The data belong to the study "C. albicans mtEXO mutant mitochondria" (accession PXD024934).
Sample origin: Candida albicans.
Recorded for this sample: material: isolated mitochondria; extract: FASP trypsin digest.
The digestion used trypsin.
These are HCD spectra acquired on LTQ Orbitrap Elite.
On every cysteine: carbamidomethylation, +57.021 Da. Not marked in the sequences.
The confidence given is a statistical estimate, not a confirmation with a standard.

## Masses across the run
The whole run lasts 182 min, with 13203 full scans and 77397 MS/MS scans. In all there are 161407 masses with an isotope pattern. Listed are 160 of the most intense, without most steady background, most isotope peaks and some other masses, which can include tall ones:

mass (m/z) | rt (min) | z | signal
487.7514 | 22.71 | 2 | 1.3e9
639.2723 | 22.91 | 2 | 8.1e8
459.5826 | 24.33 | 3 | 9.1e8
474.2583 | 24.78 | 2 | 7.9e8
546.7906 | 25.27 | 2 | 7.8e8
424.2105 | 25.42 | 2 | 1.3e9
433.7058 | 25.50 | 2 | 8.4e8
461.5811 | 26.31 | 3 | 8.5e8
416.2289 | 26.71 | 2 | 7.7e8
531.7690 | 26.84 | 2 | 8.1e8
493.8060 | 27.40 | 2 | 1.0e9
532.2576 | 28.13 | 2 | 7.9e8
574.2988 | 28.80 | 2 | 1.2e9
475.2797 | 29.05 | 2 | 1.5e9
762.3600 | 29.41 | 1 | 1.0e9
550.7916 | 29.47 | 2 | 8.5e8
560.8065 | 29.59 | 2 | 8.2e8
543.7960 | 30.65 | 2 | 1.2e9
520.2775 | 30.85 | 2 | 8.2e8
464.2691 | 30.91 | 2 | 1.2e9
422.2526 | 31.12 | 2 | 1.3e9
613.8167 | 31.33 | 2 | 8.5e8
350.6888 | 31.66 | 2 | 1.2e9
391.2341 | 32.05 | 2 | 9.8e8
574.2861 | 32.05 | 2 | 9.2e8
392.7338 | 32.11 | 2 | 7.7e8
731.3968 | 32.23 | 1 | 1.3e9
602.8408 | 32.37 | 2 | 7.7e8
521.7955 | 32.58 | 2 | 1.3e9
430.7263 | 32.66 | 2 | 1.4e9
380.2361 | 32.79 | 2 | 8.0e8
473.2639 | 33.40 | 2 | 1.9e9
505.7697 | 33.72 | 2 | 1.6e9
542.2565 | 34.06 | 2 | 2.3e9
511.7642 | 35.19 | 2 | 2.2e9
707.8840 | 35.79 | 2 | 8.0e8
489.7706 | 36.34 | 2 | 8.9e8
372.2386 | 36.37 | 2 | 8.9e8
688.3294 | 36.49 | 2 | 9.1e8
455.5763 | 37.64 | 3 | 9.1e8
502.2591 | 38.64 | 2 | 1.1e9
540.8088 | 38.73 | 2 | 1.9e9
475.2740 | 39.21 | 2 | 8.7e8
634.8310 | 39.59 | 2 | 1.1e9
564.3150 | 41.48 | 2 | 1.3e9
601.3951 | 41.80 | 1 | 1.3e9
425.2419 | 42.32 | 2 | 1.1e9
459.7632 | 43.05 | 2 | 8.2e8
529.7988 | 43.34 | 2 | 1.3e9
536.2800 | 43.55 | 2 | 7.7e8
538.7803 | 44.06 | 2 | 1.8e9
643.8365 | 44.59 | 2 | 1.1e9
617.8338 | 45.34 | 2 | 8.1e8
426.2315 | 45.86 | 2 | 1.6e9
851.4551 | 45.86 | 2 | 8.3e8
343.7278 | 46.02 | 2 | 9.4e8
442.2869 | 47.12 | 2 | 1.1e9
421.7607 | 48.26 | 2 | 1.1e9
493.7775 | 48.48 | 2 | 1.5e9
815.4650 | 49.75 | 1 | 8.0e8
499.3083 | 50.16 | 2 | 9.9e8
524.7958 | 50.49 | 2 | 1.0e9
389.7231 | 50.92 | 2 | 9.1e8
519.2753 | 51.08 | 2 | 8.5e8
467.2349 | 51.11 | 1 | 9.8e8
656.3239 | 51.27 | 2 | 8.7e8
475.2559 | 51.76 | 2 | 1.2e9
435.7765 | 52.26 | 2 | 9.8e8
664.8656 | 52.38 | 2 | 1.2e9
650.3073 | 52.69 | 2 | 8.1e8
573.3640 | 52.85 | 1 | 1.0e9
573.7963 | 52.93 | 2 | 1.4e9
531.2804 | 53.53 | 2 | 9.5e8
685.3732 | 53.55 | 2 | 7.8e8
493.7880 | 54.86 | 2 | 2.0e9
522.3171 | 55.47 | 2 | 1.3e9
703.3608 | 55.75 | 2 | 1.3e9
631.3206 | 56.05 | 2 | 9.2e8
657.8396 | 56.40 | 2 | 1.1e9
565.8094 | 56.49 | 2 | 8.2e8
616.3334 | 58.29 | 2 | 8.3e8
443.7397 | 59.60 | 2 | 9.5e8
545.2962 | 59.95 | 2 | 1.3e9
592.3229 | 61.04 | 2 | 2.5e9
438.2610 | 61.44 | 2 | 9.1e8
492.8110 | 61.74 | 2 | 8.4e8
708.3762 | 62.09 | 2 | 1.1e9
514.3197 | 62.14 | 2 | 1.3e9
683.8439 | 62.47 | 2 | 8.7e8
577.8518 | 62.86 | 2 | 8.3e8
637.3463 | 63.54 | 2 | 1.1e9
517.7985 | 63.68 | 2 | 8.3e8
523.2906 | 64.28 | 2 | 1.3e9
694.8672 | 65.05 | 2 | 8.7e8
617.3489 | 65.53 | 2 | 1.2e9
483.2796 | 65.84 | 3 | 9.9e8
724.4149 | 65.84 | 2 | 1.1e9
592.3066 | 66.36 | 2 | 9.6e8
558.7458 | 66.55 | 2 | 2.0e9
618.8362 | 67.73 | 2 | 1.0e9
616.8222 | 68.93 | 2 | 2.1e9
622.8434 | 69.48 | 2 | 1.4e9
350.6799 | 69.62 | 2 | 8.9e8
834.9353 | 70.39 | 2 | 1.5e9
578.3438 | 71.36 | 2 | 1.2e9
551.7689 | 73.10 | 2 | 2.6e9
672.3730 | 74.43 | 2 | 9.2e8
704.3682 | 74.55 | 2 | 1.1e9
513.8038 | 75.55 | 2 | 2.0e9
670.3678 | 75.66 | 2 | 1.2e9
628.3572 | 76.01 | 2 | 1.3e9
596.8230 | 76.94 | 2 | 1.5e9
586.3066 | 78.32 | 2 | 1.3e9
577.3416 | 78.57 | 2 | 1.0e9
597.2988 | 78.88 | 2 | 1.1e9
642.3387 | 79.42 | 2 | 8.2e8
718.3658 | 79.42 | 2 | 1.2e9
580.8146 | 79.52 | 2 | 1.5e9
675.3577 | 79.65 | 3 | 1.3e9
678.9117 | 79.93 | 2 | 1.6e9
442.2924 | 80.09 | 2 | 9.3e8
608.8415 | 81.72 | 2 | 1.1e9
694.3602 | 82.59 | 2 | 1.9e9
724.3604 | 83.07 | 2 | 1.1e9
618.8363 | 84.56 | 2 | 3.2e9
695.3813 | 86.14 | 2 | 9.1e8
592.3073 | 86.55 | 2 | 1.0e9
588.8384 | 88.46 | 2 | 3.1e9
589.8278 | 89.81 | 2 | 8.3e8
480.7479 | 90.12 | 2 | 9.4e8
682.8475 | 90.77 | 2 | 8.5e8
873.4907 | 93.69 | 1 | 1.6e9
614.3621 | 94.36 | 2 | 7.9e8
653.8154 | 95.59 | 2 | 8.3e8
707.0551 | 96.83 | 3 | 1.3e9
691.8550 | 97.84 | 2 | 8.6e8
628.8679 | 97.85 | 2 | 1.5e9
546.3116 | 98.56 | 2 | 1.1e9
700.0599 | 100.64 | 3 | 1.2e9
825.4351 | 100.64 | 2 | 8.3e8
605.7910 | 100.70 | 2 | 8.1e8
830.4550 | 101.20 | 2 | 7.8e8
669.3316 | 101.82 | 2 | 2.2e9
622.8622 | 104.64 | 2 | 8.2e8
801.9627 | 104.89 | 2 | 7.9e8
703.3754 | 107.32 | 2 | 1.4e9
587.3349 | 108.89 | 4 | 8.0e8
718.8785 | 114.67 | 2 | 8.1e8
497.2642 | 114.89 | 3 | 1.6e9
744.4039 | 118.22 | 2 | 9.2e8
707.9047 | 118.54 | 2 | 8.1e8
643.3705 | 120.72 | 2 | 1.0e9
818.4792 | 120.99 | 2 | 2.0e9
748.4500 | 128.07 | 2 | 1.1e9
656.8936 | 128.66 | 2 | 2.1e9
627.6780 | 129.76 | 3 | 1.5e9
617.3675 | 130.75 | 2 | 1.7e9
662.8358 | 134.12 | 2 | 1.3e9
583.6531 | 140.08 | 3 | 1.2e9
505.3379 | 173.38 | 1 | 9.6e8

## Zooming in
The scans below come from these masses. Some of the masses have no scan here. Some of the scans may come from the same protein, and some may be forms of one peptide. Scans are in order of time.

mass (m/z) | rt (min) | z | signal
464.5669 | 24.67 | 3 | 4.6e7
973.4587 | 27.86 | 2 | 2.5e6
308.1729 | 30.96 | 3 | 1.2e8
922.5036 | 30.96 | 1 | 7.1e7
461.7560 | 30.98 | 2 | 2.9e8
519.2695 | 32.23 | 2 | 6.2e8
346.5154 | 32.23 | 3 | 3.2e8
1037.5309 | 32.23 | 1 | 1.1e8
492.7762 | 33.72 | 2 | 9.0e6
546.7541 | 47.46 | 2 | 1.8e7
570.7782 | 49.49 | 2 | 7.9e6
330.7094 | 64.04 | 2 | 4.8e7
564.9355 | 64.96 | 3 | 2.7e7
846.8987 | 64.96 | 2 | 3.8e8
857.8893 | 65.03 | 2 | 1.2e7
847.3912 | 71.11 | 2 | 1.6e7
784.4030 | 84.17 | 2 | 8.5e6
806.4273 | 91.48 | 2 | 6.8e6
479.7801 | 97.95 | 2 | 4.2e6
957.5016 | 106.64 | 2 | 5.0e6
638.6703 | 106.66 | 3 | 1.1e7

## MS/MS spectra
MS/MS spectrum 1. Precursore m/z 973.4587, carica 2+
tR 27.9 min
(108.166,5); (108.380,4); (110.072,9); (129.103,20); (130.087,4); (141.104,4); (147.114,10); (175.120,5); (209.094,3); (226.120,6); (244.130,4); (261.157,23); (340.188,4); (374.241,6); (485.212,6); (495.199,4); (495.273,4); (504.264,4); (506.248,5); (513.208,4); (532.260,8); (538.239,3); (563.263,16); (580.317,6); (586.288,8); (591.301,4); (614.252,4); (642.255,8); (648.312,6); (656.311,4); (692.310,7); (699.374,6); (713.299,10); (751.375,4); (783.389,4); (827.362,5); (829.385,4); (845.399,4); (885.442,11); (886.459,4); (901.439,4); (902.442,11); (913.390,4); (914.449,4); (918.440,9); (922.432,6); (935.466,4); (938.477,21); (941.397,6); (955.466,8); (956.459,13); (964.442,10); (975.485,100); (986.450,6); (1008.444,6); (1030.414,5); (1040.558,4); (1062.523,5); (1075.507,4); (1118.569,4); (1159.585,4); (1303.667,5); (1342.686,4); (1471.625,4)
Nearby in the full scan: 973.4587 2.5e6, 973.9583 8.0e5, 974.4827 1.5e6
First choice: no confident match

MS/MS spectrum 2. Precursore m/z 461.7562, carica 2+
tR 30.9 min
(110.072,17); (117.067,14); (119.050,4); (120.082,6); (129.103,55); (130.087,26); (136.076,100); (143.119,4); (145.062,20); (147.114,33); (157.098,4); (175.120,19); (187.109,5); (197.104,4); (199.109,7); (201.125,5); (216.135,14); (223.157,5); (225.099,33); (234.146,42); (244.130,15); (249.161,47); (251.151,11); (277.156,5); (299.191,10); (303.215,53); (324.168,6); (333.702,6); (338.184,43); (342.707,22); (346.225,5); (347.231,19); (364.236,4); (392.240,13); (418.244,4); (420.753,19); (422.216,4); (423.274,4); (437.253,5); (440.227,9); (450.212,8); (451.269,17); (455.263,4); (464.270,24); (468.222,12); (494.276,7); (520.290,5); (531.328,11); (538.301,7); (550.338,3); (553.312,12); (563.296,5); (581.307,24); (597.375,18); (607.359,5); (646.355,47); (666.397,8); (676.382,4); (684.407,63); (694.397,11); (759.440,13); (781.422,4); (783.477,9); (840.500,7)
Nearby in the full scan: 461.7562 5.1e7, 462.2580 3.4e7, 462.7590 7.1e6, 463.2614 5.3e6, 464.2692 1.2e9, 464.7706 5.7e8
First choice: YIDLDKR, probability 0.98
Protein: F1F0 ATP synthase subunit i (ATP18, A0A1D8PG50)
Annotation: 136.076 is immonium Y, 175.120 is y1, 249.161 is a2, 277.156 is b2, 303.215 is y2, 418.244 is y3, 531.328 is y4, 646.355 is y5, 759.440 is y6

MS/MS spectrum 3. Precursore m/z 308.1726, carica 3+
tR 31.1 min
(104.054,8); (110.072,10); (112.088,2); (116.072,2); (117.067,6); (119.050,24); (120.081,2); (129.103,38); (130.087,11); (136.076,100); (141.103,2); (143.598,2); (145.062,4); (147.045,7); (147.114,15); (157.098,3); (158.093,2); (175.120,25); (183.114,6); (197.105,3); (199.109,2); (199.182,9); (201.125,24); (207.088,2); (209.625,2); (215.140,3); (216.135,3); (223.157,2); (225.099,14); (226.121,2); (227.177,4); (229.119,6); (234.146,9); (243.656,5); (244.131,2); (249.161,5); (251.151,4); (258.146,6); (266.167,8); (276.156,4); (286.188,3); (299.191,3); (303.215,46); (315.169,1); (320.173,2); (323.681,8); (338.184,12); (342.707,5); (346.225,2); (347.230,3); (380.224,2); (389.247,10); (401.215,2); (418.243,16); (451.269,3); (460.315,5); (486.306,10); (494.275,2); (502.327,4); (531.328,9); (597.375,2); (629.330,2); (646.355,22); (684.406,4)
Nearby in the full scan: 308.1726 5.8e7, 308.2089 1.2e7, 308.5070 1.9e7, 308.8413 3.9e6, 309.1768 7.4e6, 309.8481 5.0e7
The same neutral mass as scan 2, at another charge and at about the same time. The peaks in common include scan 2's y1, y2, y3, y4 and y5.
First choice: YIDLDKR, probability 0.99
Protein: F1F0 ATP synthase subunit i (ATP18, A0A1D8PG50)
Annotation: 112.088 is immonium R-NH3, 136.076 is immonium Y, 143.598 is y2-NH3^2, 158.093 is y1-NH3, 175.120 is y1, 201.125 is int. ID-CO, 209.625 is y3^2, 216.135 is int. DK-CO, 229.119 is int. ID, 244.131 is int. DK, 249.161 is a2, 266.167 is y4^2, 286.188 is y2-NH3, 303.215 is y2, 315.169 is y5-NH3^2, 323.681 is y5^2, 380.224 is y6^2, 401.215 is y3-NH3, 418.243 is y3, 531.328 is y4, 629.330 is y5-NH3, 646.355 is y5

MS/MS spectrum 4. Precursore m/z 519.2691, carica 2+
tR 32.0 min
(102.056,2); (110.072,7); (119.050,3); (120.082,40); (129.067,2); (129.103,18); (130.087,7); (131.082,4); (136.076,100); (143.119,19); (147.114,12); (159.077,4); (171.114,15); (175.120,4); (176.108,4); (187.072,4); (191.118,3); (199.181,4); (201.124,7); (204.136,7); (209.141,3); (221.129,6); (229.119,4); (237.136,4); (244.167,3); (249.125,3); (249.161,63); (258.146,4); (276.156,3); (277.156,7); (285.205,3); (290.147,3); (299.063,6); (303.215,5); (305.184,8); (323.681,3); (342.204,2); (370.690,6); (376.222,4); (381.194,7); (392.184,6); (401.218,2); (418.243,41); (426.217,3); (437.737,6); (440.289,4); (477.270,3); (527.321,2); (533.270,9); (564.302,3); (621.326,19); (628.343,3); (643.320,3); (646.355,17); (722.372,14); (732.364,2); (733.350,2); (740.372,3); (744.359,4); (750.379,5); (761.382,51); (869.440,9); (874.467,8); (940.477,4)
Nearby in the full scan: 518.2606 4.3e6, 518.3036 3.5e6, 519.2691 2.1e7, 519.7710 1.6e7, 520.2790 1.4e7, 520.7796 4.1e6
Relative to scan 2, this peptide measures about 115.03 Da heavier. The peaks in common include that scan's b2. Moved by the same mass: scan 2's y1 to 290.147 (y2 here), y2 to 418.243 (y3 here), y3 to 533.270 (y4 here), y4 to 646.355 (y5 here), y5 to 761.382 (y6 here).
First choice: YIDLDKRD, probability 0.99
Protein: F1F0 ATP synthase subunit i (ATP18, A0A1D8PG50)
Annotation: 136.076 is immonium Y, 201.124 is int. ID-CO, 229.119 is int. ID, 249.161 is a2, 277.156 is b2, 285.205 is int. KR, 290.147 is y2, 323.681 is y5^2, 342.204 is int. IDL, 381.194 is y6^2, 392.184 is b3, 401.218 is y3-NH3, 418.243 is y3, 437.737 is y7^2, 533.270 is y4, 628.343 is y5-H2O, 646.355 is y5, 744.359 is y6-NH3, 761.382 is y6, 874.467 is y7

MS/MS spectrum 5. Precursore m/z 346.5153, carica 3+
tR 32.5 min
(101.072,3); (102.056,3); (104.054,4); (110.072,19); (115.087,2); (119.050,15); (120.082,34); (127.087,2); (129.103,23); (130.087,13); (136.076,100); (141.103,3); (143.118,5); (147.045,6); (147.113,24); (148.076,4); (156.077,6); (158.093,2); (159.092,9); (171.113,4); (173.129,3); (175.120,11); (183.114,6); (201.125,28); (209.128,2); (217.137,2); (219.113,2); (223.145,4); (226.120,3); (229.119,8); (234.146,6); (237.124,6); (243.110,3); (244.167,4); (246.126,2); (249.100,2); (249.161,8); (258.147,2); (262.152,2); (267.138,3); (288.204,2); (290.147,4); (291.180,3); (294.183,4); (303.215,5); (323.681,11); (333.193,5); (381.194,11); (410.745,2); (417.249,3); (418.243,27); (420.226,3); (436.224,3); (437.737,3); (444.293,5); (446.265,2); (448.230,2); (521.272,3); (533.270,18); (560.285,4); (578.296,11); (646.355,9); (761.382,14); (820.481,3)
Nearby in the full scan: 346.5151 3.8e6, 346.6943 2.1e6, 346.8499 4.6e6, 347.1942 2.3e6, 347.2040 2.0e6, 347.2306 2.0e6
The same neutral mass as scan 4, in a different charge state. Shared peaks include scan 4's y2, y3, y4, y5, y5^2, y6, y6^2 and y7^2.
First choice: YIDLDKRD, probability 0.99
Protein: F1F0 ATP synthase subunit i (ATP18, A0A1D8PG50)
Annotation: 136.076 is immonium Y, 249.161 is a2, 267.138 is y4^2, 290.147 is y2, 323.681 is y5^2, 381.194 is y6^2, 418.243 is y3, 437.737 is y7^2, 533.270 is y4, 646.355 is y5, 761.382 is y6

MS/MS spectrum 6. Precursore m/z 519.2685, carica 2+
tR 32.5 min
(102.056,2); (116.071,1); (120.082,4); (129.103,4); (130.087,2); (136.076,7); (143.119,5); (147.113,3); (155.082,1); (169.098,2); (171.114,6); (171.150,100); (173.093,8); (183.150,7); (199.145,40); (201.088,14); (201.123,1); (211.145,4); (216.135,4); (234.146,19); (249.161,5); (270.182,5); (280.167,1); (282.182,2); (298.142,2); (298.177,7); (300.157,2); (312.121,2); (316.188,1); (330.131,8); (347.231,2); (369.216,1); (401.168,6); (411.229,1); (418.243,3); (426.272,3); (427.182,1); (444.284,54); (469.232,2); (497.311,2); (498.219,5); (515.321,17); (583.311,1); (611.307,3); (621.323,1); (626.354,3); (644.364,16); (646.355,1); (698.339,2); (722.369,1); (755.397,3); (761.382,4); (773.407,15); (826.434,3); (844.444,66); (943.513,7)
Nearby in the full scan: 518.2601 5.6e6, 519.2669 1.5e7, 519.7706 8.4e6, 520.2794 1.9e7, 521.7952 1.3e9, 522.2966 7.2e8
The same precursor as scan 4. Shared peaks include that scan's y3, y5 and y6.
First choice: YIDLDKRD, probability 0.65
Protein: F1F0 ATP synthase subunit i (ATP18, A0A1D8PG50), if the peptide is right
Annotation: 136.076 is immonium Y, 249.161 is a2, 418.243 is y3, 646.355 is y5, 761.382 is y6

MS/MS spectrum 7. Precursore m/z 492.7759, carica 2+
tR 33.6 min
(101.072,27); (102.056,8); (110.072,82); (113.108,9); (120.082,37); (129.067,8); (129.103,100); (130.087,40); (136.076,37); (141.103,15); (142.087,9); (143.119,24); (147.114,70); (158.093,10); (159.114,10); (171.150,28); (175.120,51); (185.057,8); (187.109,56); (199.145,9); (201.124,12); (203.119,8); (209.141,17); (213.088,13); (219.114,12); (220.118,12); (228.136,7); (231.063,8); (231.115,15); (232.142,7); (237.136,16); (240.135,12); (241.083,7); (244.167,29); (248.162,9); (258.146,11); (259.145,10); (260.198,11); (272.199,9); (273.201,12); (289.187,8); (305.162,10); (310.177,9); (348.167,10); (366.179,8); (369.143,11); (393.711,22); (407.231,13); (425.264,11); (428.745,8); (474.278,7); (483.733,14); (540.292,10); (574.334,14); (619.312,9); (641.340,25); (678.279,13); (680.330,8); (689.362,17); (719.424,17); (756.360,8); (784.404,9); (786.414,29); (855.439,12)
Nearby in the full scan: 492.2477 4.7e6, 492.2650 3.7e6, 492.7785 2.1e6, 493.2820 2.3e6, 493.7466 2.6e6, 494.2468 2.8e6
First choice: VVPDQSAIR, probability 0.50
Protein: Triacylglycerol lipase (CAALFM_C104640WA, A0A1D8PDD7), if the peptide is right
Annotation: 101.072 is immonium Q, 158.093 is y1-NH3, 171.150 is a2, 175.120 is y1, 199.145 is b2, 393.711 is y7^2, 574.334 is y5, 680.330 is b7-NH3, 689.362 is y6, 786.414 is y7

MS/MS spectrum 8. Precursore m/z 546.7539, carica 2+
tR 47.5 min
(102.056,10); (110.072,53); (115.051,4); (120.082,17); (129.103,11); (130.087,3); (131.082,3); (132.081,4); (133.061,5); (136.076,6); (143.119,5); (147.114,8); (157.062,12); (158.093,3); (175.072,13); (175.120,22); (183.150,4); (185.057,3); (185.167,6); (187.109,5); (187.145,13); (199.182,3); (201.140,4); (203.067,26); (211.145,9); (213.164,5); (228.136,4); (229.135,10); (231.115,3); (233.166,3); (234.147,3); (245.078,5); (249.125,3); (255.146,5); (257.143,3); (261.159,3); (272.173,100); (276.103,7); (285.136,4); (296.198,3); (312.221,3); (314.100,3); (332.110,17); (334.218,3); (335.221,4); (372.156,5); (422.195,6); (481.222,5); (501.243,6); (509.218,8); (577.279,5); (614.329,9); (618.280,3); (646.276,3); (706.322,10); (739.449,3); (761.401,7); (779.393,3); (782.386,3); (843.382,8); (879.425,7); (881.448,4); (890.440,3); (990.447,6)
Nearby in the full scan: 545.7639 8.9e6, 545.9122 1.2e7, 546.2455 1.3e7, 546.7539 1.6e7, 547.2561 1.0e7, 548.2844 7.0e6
First choice: SDEFINDPR, probability 0.99
Protein: F1F0 ATP synthase subunit i (ATP18, A0A1D8PG50)
Annotation: 102.056 is immonium E, 120.082 is immonium F, 158.093 is y1-NH3, 175.072 is a2, 175.120 is y1, 185.057 is b2-H2O, 203.067 is b2, 228.136 is int. IN, 245.078 is int. DE, 255.146 is y2-NH3, 272.173 is y2, 314.100 is b3-H2O, 332.110 is b3, 501.243 is y4, 614.329 is y5, 761.401 is y6, 890.440 is y7

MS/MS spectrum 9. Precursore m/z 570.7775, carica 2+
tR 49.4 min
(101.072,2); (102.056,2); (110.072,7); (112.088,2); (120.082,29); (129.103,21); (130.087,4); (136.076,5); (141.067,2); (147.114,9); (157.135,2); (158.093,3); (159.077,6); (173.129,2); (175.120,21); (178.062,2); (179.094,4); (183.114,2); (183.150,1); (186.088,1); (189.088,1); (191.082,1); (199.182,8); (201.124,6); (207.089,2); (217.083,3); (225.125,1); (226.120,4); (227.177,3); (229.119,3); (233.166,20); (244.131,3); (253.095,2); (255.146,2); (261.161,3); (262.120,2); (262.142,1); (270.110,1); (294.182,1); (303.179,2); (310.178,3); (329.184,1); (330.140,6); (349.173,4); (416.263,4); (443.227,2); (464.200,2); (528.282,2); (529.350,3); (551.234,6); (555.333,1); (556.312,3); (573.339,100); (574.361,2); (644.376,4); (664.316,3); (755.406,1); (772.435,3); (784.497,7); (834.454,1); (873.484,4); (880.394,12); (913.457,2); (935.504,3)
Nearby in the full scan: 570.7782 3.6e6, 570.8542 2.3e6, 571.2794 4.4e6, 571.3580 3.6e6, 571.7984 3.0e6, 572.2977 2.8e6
First choice: FISEISDSDK, probability 0.99
Protein: Triacylglycerol lipase (CAALFM_C104640WA, A0A1D8PDD7)
Annotation: 102.056 is immonium E, 120.082 is immonium F, 129.103 is y1-H2O, 130.087 is y1-NH3, 147.114 is y1, 233.166 is a2, 244.131 is y2-H2O, 261.161 is b2, 262.142 is y2, 349.173 is y3, 464.200 is y4, 551.234 is y5, 664.316 is y6, 880.394 is y8

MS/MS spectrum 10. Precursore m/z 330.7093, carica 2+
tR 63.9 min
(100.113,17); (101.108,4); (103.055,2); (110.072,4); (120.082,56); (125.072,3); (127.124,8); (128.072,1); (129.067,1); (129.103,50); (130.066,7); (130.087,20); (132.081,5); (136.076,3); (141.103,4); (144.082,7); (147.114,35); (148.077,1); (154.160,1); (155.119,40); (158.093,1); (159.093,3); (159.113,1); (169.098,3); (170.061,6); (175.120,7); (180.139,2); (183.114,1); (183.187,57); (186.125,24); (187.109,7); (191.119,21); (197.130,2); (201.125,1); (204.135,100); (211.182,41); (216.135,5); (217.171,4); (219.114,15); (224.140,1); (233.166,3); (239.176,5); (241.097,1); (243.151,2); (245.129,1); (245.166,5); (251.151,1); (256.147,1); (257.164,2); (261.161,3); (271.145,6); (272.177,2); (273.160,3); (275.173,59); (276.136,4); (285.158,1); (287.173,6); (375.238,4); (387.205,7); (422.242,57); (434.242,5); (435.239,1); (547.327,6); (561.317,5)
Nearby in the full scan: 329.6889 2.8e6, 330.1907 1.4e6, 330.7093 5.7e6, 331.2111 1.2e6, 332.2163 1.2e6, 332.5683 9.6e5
First choice: no confident match

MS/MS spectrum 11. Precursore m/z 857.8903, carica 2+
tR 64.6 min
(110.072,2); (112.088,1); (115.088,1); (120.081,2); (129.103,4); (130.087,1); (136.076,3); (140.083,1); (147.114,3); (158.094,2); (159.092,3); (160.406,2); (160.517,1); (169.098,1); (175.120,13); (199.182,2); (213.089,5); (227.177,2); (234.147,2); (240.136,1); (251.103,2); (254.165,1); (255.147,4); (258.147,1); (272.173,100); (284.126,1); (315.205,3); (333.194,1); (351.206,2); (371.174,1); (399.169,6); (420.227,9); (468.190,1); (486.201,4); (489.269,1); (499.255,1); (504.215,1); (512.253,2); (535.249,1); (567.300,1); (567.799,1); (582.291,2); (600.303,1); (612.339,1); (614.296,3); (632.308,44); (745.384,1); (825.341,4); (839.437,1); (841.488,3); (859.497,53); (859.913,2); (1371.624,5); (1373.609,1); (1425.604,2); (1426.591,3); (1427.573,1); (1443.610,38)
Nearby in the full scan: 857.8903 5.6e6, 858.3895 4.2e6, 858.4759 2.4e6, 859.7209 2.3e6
First choice: none found

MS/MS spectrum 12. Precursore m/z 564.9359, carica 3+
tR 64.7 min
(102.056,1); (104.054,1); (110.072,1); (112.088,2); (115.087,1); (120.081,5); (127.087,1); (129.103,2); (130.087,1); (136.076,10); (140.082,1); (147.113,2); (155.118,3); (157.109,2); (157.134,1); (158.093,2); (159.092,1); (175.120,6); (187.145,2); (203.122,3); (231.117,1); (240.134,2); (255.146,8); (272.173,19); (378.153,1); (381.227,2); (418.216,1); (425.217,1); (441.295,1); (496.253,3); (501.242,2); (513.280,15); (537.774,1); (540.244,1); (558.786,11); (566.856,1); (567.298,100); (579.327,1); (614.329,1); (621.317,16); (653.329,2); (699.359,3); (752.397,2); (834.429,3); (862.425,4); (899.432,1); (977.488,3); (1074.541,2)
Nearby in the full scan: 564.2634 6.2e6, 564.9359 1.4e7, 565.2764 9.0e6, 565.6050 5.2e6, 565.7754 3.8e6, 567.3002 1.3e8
Relative to scan 8, this peptide measures about 600.29 Da heavier. The peaks in common include that scan's y1, y2, y4 and y5.
First choice: GSIASANSDEFINDPR, probability 0.90
Protein: F1F0 ATP synthase subunit i (ATP18, A0A1D8PG50)
Annotation: 102.056 is immonium E, 112.088 is immonium R-NH3, 120.081 is immonium F, 157.109 is y1-H2O, 158.093 is y1-NH3, 175.120 is y1, 240.134 is b3-H2O, 255.146 is y2-NH3, 272.173 is y2, 501.242 is y4, 614.329 is y5

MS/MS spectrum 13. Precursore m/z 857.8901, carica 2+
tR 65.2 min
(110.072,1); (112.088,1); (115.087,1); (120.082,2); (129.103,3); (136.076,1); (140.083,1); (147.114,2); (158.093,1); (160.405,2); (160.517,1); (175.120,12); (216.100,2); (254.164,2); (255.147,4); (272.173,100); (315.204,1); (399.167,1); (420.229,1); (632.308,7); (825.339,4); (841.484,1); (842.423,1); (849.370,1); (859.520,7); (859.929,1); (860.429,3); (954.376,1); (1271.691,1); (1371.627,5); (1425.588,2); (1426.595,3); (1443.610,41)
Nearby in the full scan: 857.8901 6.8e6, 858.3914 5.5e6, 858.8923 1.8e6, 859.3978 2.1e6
First choice: no peptide assigned

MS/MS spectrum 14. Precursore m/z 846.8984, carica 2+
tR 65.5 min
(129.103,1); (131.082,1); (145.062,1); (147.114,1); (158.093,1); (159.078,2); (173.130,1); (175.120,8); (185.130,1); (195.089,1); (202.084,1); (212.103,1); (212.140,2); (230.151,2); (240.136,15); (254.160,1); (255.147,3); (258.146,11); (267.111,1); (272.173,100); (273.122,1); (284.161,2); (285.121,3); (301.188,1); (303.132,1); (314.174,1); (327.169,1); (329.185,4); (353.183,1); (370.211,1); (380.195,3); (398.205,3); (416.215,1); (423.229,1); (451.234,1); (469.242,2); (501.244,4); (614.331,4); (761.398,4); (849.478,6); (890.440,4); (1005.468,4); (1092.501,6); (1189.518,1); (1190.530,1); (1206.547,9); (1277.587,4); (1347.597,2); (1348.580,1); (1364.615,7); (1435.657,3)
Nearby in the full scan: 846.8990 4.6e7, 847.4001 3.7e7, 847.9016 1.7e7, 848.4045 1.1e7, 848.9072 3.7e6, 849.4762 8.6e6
The same neutral mass as scan 12, in a different charge state. Shared peaks include scan 12's y1, y2, y4 and y5.
First choice: GSIASANSDEFINDPR, probability 0.99
Protein: F1F0 ATP synthase subunit i (ATP18, A0A1D8PG50)
Annotation: 131.082 is int. AS-CO, 145.062 is b2, 158.093 is y1-NH3, 159.078 is int. AS, 175.120 is y1, 185.130 is int. IA, 202.084 is int. NS, 230.151 is a3, 240.136 is b3-H2O, 254.160 is y2-H2O, 255.147 is y2-NH3, 258.146 is b3, 272.173 is y2, 273.122 is int. SAN, 301.188 is a4, 329.185 is b4, 398.205 is b5-H2O, 416.215 is b5, 469.242 is b6-H2O, 501.244 is y4, 614.331 is y5, 761.398 is y6, 890.440 is y7, 1005.468 is y8, 1092.501 is y9, 1189.518 is y10-NH3, 1190.530 is y10-NH3+i, 1206.547 is y10, 1277.587 is y11, 1347.597 is y12-NH3, 1364.615 is y12, 1435.657 is y13

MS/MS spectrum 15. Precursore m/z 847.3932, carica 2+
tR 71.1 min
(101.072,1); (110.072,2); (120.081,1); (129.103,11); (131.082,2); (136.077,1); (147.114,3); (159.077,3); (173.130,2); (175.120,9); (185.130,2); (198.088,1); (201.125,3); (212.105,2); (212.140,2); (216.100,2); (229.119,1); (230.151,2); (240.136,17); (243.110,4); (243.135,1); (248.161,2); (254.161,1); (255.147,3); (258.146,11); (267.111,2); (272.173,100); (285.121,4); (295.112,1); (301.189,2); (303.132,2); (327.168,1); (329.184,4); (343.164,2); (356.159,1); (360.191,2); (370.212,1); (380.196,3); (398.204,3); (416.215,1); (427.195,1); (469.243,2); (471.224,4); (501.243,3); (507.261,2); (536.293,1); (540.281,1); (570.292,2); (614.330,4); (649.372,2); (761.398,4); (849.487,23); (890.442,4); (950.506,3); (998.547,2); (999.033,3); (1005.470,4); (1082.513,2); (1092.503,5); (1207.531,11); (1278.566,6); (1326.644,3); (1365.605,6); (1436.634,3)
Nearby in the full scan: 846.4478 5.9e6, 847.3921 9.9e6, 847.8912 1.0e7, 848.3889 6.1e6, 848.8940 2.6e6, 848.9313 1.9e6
Relative to scan 12, the neutral mass is about 0.99 Da heavier. Recurring here: that scan's y1, y2, y4 and y5.
First choice: GSIASAN[Deamidated]SDEFINDPR, probability 0.99
Protein: F1F0 ATP synthase subunit i (ATP18, A0A1D8PG50)
Annotation: 120.081 is immonium F, 131.082 is int. AS-CO, 159.077 is int. AS, 173.130 is int. SI-CO, 175.120 is y1, 185.130 is int. IA, 201.125 is int. SI, 230.151 is a3, 240.136 is b3-H2O, 254.161 is y2-H2O, 255.147 is y2-NH3, 258.146 is b3, 272.173 is y2, 301.189 is a4, 329.184 is b4, 343.164 is int. IND, 398.204 is b5-H2O, 416.215 is b5, 469.243 is b6-H2O, 501.243 is y4, 614.330 is y5, 761.398 is y6, 890.442 is y7, 1005.470 is y8, 1092.503 is y9, 1207.531 is y10, 1278.566 is y11, 1365.605 is y12, 1436.634 is y13

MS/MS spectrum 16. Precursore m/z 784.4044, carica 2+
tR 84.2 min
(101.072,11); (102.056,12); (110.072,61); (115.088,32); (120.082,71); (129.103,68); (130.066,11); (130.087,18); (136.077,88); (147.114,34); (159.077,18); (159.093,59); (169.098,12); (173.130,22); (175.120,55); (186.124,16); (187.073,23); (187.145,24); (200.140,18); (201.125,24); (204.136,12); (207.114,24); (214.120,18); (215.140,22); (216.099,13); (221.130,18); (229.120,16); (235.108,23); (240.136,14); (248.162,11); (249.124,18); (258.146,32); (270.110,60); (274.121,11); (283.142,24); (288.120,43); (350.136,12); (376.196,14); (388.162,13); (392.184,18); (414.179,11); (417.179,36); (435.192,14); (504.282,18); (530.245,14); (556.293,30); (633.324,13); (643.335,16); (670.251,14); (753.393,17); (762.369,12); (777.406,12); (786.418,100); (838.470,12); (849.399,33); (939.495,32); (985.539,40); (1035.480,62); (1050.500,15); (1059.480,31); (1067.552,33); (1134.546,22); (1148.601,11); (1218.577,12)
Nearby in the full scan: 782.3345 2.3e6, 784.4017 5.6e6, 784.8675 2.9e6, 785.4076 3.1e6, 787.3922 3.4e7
First choice: WSNIQSVSYNITR, probability 0.45
Protein: Triacylglycerol lipase (CAALFM_C104640WA, A0A1D8PDD7), if the peptide is right
Annotation: 101.072 is immonium Q, 136.077 is immonium Y, 159.093 is immonium W, 175.120 is y1, 274.121 is b2, 388.162 is b3, 753.393 is y6, 939.495 is y8, 1067.552 is y9
Probable co-eluting peptide: DATFVWSEETQQK [z=2] - 147.114 is y1, 187.073 is b2, 288.120 is b3, 435.192 is b4, 504.282 is y4, 633.324 is y5, 762.369 is y6, 849.399 is y7, 1035.480 is y8, 1134.546 is y9

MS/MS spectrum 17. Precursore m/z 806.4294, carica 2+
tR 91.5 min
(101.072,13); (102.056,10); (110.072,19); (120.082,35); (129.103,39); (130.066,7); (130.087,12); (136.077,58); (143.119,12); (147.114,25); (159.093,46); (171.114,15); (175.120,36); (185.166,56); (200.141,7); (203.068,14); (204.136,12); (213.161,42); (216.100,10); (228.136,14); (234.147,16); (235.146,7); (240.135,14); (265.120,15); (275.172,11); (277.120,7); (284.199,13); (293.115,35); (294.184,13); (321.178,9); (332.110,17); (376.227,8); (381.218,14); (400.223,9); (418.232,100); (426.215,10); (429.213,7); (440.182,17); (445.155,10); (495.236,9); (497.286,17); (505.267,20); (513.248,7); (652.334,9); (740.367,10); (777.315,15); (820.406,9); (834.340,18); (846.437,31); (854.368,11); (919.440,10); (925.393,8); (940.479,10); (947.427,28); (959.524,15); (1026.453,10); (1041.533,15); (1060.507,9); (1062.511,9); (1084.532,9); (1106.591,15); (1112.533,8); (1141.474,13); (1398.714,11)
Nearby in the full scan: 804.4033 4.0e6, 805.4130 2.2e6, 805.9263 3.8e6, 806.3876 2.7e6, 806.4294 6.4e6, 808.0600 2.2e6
First choice: IVYEFISQNVPSSK selected as M+1, probability 0.99
Protein: Triacylglycerol lipase (CAALFM_C104640WA, A0A1D8PDD7)
Annotation: 101.072 is immonium Q, 102.056 is immonium E, 120.082 is immonium F, 129.103 is y1-H2O, 130.087 is y1-NH3, 136.077 is immonium Y, 147.114 is y1, 185.166 is a2, 213.161 is b2, 216.100 is int. SQ, 234.147 is y2, 265.120 is int. YE-CO, 277.120 is int. EF, 293.115 is int. YE, 321.178 is y3, 376.227 is b3, 400.223 is y4-H2O, 418.232 is y4, 429.213 is int. SQNV, 440.182 is int. YEF, 505.267 is b4, 652.334 is b5, 846.437 is y8, 959.524 is y9, 1106.591 is y10, 1398.714 is y12

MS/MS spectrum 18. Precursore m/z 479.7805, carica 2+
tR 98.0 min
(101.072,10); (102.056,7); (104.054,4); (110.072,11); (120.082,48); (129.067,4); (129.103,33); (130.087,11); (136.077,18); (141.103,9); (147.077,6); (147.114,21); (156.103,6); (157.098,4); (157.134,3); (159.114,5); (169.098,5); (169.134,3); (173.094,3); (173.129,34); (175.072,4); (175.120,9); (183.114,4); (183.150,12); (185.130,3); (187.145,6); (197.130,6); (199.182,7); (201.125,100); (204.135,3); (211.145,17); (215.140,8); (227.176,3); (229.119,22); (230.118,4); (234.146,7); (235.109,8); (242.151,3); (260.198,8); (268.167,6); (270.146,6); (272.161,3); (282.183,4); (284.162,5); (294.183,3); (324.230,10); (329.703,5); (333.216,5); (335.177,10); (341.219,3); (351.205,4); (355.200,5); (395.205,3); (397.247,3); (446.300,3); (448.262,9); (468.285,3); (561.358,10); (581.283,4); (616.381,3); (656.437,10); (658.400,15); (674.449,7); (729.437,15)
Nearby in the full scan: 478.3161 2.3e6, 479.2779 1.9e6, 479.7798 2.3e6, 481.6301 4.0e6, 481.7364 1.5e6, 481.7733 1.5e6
First choice: DIAPLLGMK selected as M+1, probability 0.98
Protein: Triacylglycerol lipase (CAALFM_C104640WA, A0A1D8PDD7)
Annotation: 104.054 is immonium M, 129.103 is y1-H2O, 130.087 is y1-NH3, 147.114 is y1, 201.125 is a2, 229.119 is b2, 272.161 is a3, 282.183 is int. IAP, 324.230 is int. PLL, 329.703 is y6^2, 335.177 is y3, 448.262 is y4, 658.400 is y6, 729.437 is y7

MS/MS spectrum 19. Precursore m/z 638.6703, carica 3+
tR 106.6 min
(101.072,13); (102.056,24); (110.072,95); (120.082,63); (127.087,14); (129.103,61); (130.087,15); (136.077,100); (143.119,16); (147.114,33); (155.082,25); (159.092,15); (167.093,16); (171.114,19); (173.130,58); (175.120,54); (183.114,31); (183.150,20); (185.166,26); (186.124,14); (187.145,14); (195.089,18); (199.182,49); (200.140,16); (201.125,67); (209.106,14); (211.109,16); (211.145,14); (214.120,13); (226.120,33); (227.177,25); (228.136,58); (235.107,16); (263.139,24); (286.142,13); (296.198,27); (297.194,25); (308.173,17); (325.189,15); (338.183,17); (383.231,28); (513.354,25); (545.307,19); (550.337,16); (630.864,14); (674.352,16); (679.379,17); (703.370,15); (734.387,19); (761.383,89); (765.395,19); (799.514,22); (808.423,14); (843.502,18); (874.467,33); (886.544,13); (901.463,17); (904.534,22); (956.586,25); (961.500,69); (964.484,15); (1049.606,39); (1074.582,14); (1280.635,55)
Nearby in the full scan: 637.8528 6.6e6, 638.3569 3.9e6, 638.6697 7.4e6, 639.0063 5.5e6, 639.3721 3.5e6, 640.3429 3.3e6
First choice: INVLGHPNNFEEYVLR, probability 0.90
Protein: Triacylglycerol lipase (CAALFM_C104640WA, A0A1D8PDD7)
Annotation: 102.056 is immonium E, 110.072 is immonium H, 120.082 is immonium F, 136.077 is immonium Y, 175.120 is y1, 200.140 is a2, 211.109 is b2-NH3, 228.136 is b2, 308.173 is int. LGH, 550.337 is y4, 679.379 is y5, 808.423 is y6, 1280.635 is y10
Probable co-eluting peptide: LSISISEAEVAR [z=2] - 201.125 is b2, 545.307 is y5, 674.352 is y6, 761.383 is y7, 874.467 is y8, 961.500 is y9, 1074.582 is y10

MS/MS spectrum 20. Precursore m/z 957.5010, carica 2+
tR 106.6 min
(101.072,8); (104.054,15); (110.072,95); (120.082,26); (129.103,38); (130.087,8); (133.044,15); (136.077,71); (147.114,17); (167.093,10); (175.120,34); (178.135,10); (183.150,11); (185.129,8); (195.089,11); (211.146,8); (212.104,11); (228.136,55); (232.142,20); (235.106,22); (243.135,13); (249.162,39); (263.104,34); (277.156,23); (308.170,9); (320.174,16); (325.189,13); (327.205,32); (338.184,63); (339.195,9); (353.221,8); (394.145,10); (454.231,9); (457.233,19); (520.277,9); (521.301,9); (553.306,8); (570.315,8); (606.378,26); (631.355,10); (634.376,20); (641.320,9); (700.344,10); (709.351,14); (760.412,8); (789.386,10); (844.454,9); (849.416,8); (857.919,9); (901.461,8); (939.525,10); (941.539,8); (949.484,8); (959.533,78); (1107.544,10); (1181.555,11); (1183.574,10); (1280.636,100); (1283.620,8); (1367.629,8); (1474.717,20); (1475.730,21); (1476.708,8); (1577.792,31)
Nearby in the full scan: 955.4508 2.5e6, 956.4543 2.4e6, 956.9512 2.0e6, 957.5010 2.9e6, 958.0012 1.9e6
The same neutral mass as scan 19, at another charge and at about the same time. Recurring here: that scan's b2, y1 and y10.
First choice: INVLGHPNNFEEYVLR, probability 0.90
Protein: Triacylglycerol lipase (CAALFM_C104640WA, A0A1D8PDD7)
Annotation: 110.072 is immonium H, 120.082 is immonium F, 136.077 is immonium Y, 175.120 is y1, 228.136 is b2, 327.205 is b3, 606.378 is a6, 634.376 is b6, 700.344 is y11-H2O^2, 709.351 is y11^2, 1183.574 is y9, 1280.636 is y10, 1474.717 is y12, 1475.730 is y12+i

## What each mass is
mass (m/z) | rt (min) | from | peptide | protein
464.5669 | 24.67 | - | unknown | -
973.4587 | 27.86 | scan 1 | unknown | -
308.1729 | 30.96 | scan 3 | YIDLDKR | ATP18
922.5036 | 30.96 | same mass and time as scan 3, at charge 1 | YIDLDKR | ATP18
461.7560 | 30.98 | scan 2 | YIDLDKR | ATP18
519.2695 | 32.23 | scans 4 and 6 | YIDLDKRD | ATP18
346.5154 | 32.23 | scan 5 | YIDLDKRD | ATP18
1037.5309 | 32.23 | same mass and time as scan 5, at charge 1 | YIDLDKRD | ATP18
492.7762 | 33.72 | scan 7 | VVPDQSAIR (uncertain) | Triacylglycerol lipase (A0A1D8PDD7), if the peptide is right
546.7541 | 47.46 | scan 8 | SDEFINDPR | ATP18
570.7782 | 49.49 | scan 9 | FISEISDSDK | Triacylglycerol lipase (A0A1D8PDD7)
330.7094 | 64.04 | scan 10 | unknown | -
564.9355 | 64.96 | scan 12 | GSIASANSDEFINDPR | ATP18
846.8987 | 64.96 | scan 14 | GSIASANSDEFINDPR | ATP18
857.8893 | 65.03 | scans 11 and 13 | unknown | -
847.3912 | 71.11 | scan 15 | GSIASAN[Deamidated]SDEFINDPR | ATP18
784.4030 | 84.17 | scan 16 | WSNIQSVSYNITR (only a guess) | Triacylglycerol lipase (A0A1D8PDD7), if the peptide is right
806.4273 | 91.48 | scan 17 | IVYEFISQNVPSSK selected as M+1 | Triacylglycerol lipase (A0A1D8PDD7)
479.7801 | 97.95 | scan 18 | DIAPLLGMK selected as M+1 | Triacylglycerol lipase (A0A1D8PDD7)
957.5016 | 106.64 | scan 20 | INVLGHPNNFEEYVLR | Triacylglycerol lipase (A0A1D8PDD7)
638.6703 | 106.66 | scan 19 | INVLGHPNNFEEYVLR | Triacylglycerol lipase (A0A1D8PDD7)

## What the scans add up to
- Scans 2, 3, 4, 5, 8, 12, 14 and 15: 4 peptides of F1F0 ATP synthase subunit i (ATP18, A0A1D8PG50). These scans cover residues 32-47 and 57-64 of its 64 residues. Scan 6 may belong here too.
- Scans 9, 17, 18, 19 and 20: 4 peptides of Triacylglycerol lipase (CAALFM_C104640WA, A0A1D8PDD7). These scans cover residues 57-72, 191-200, 223-236 and 497-505 of its 653 residues. Scans 7 and 16 may belong here too.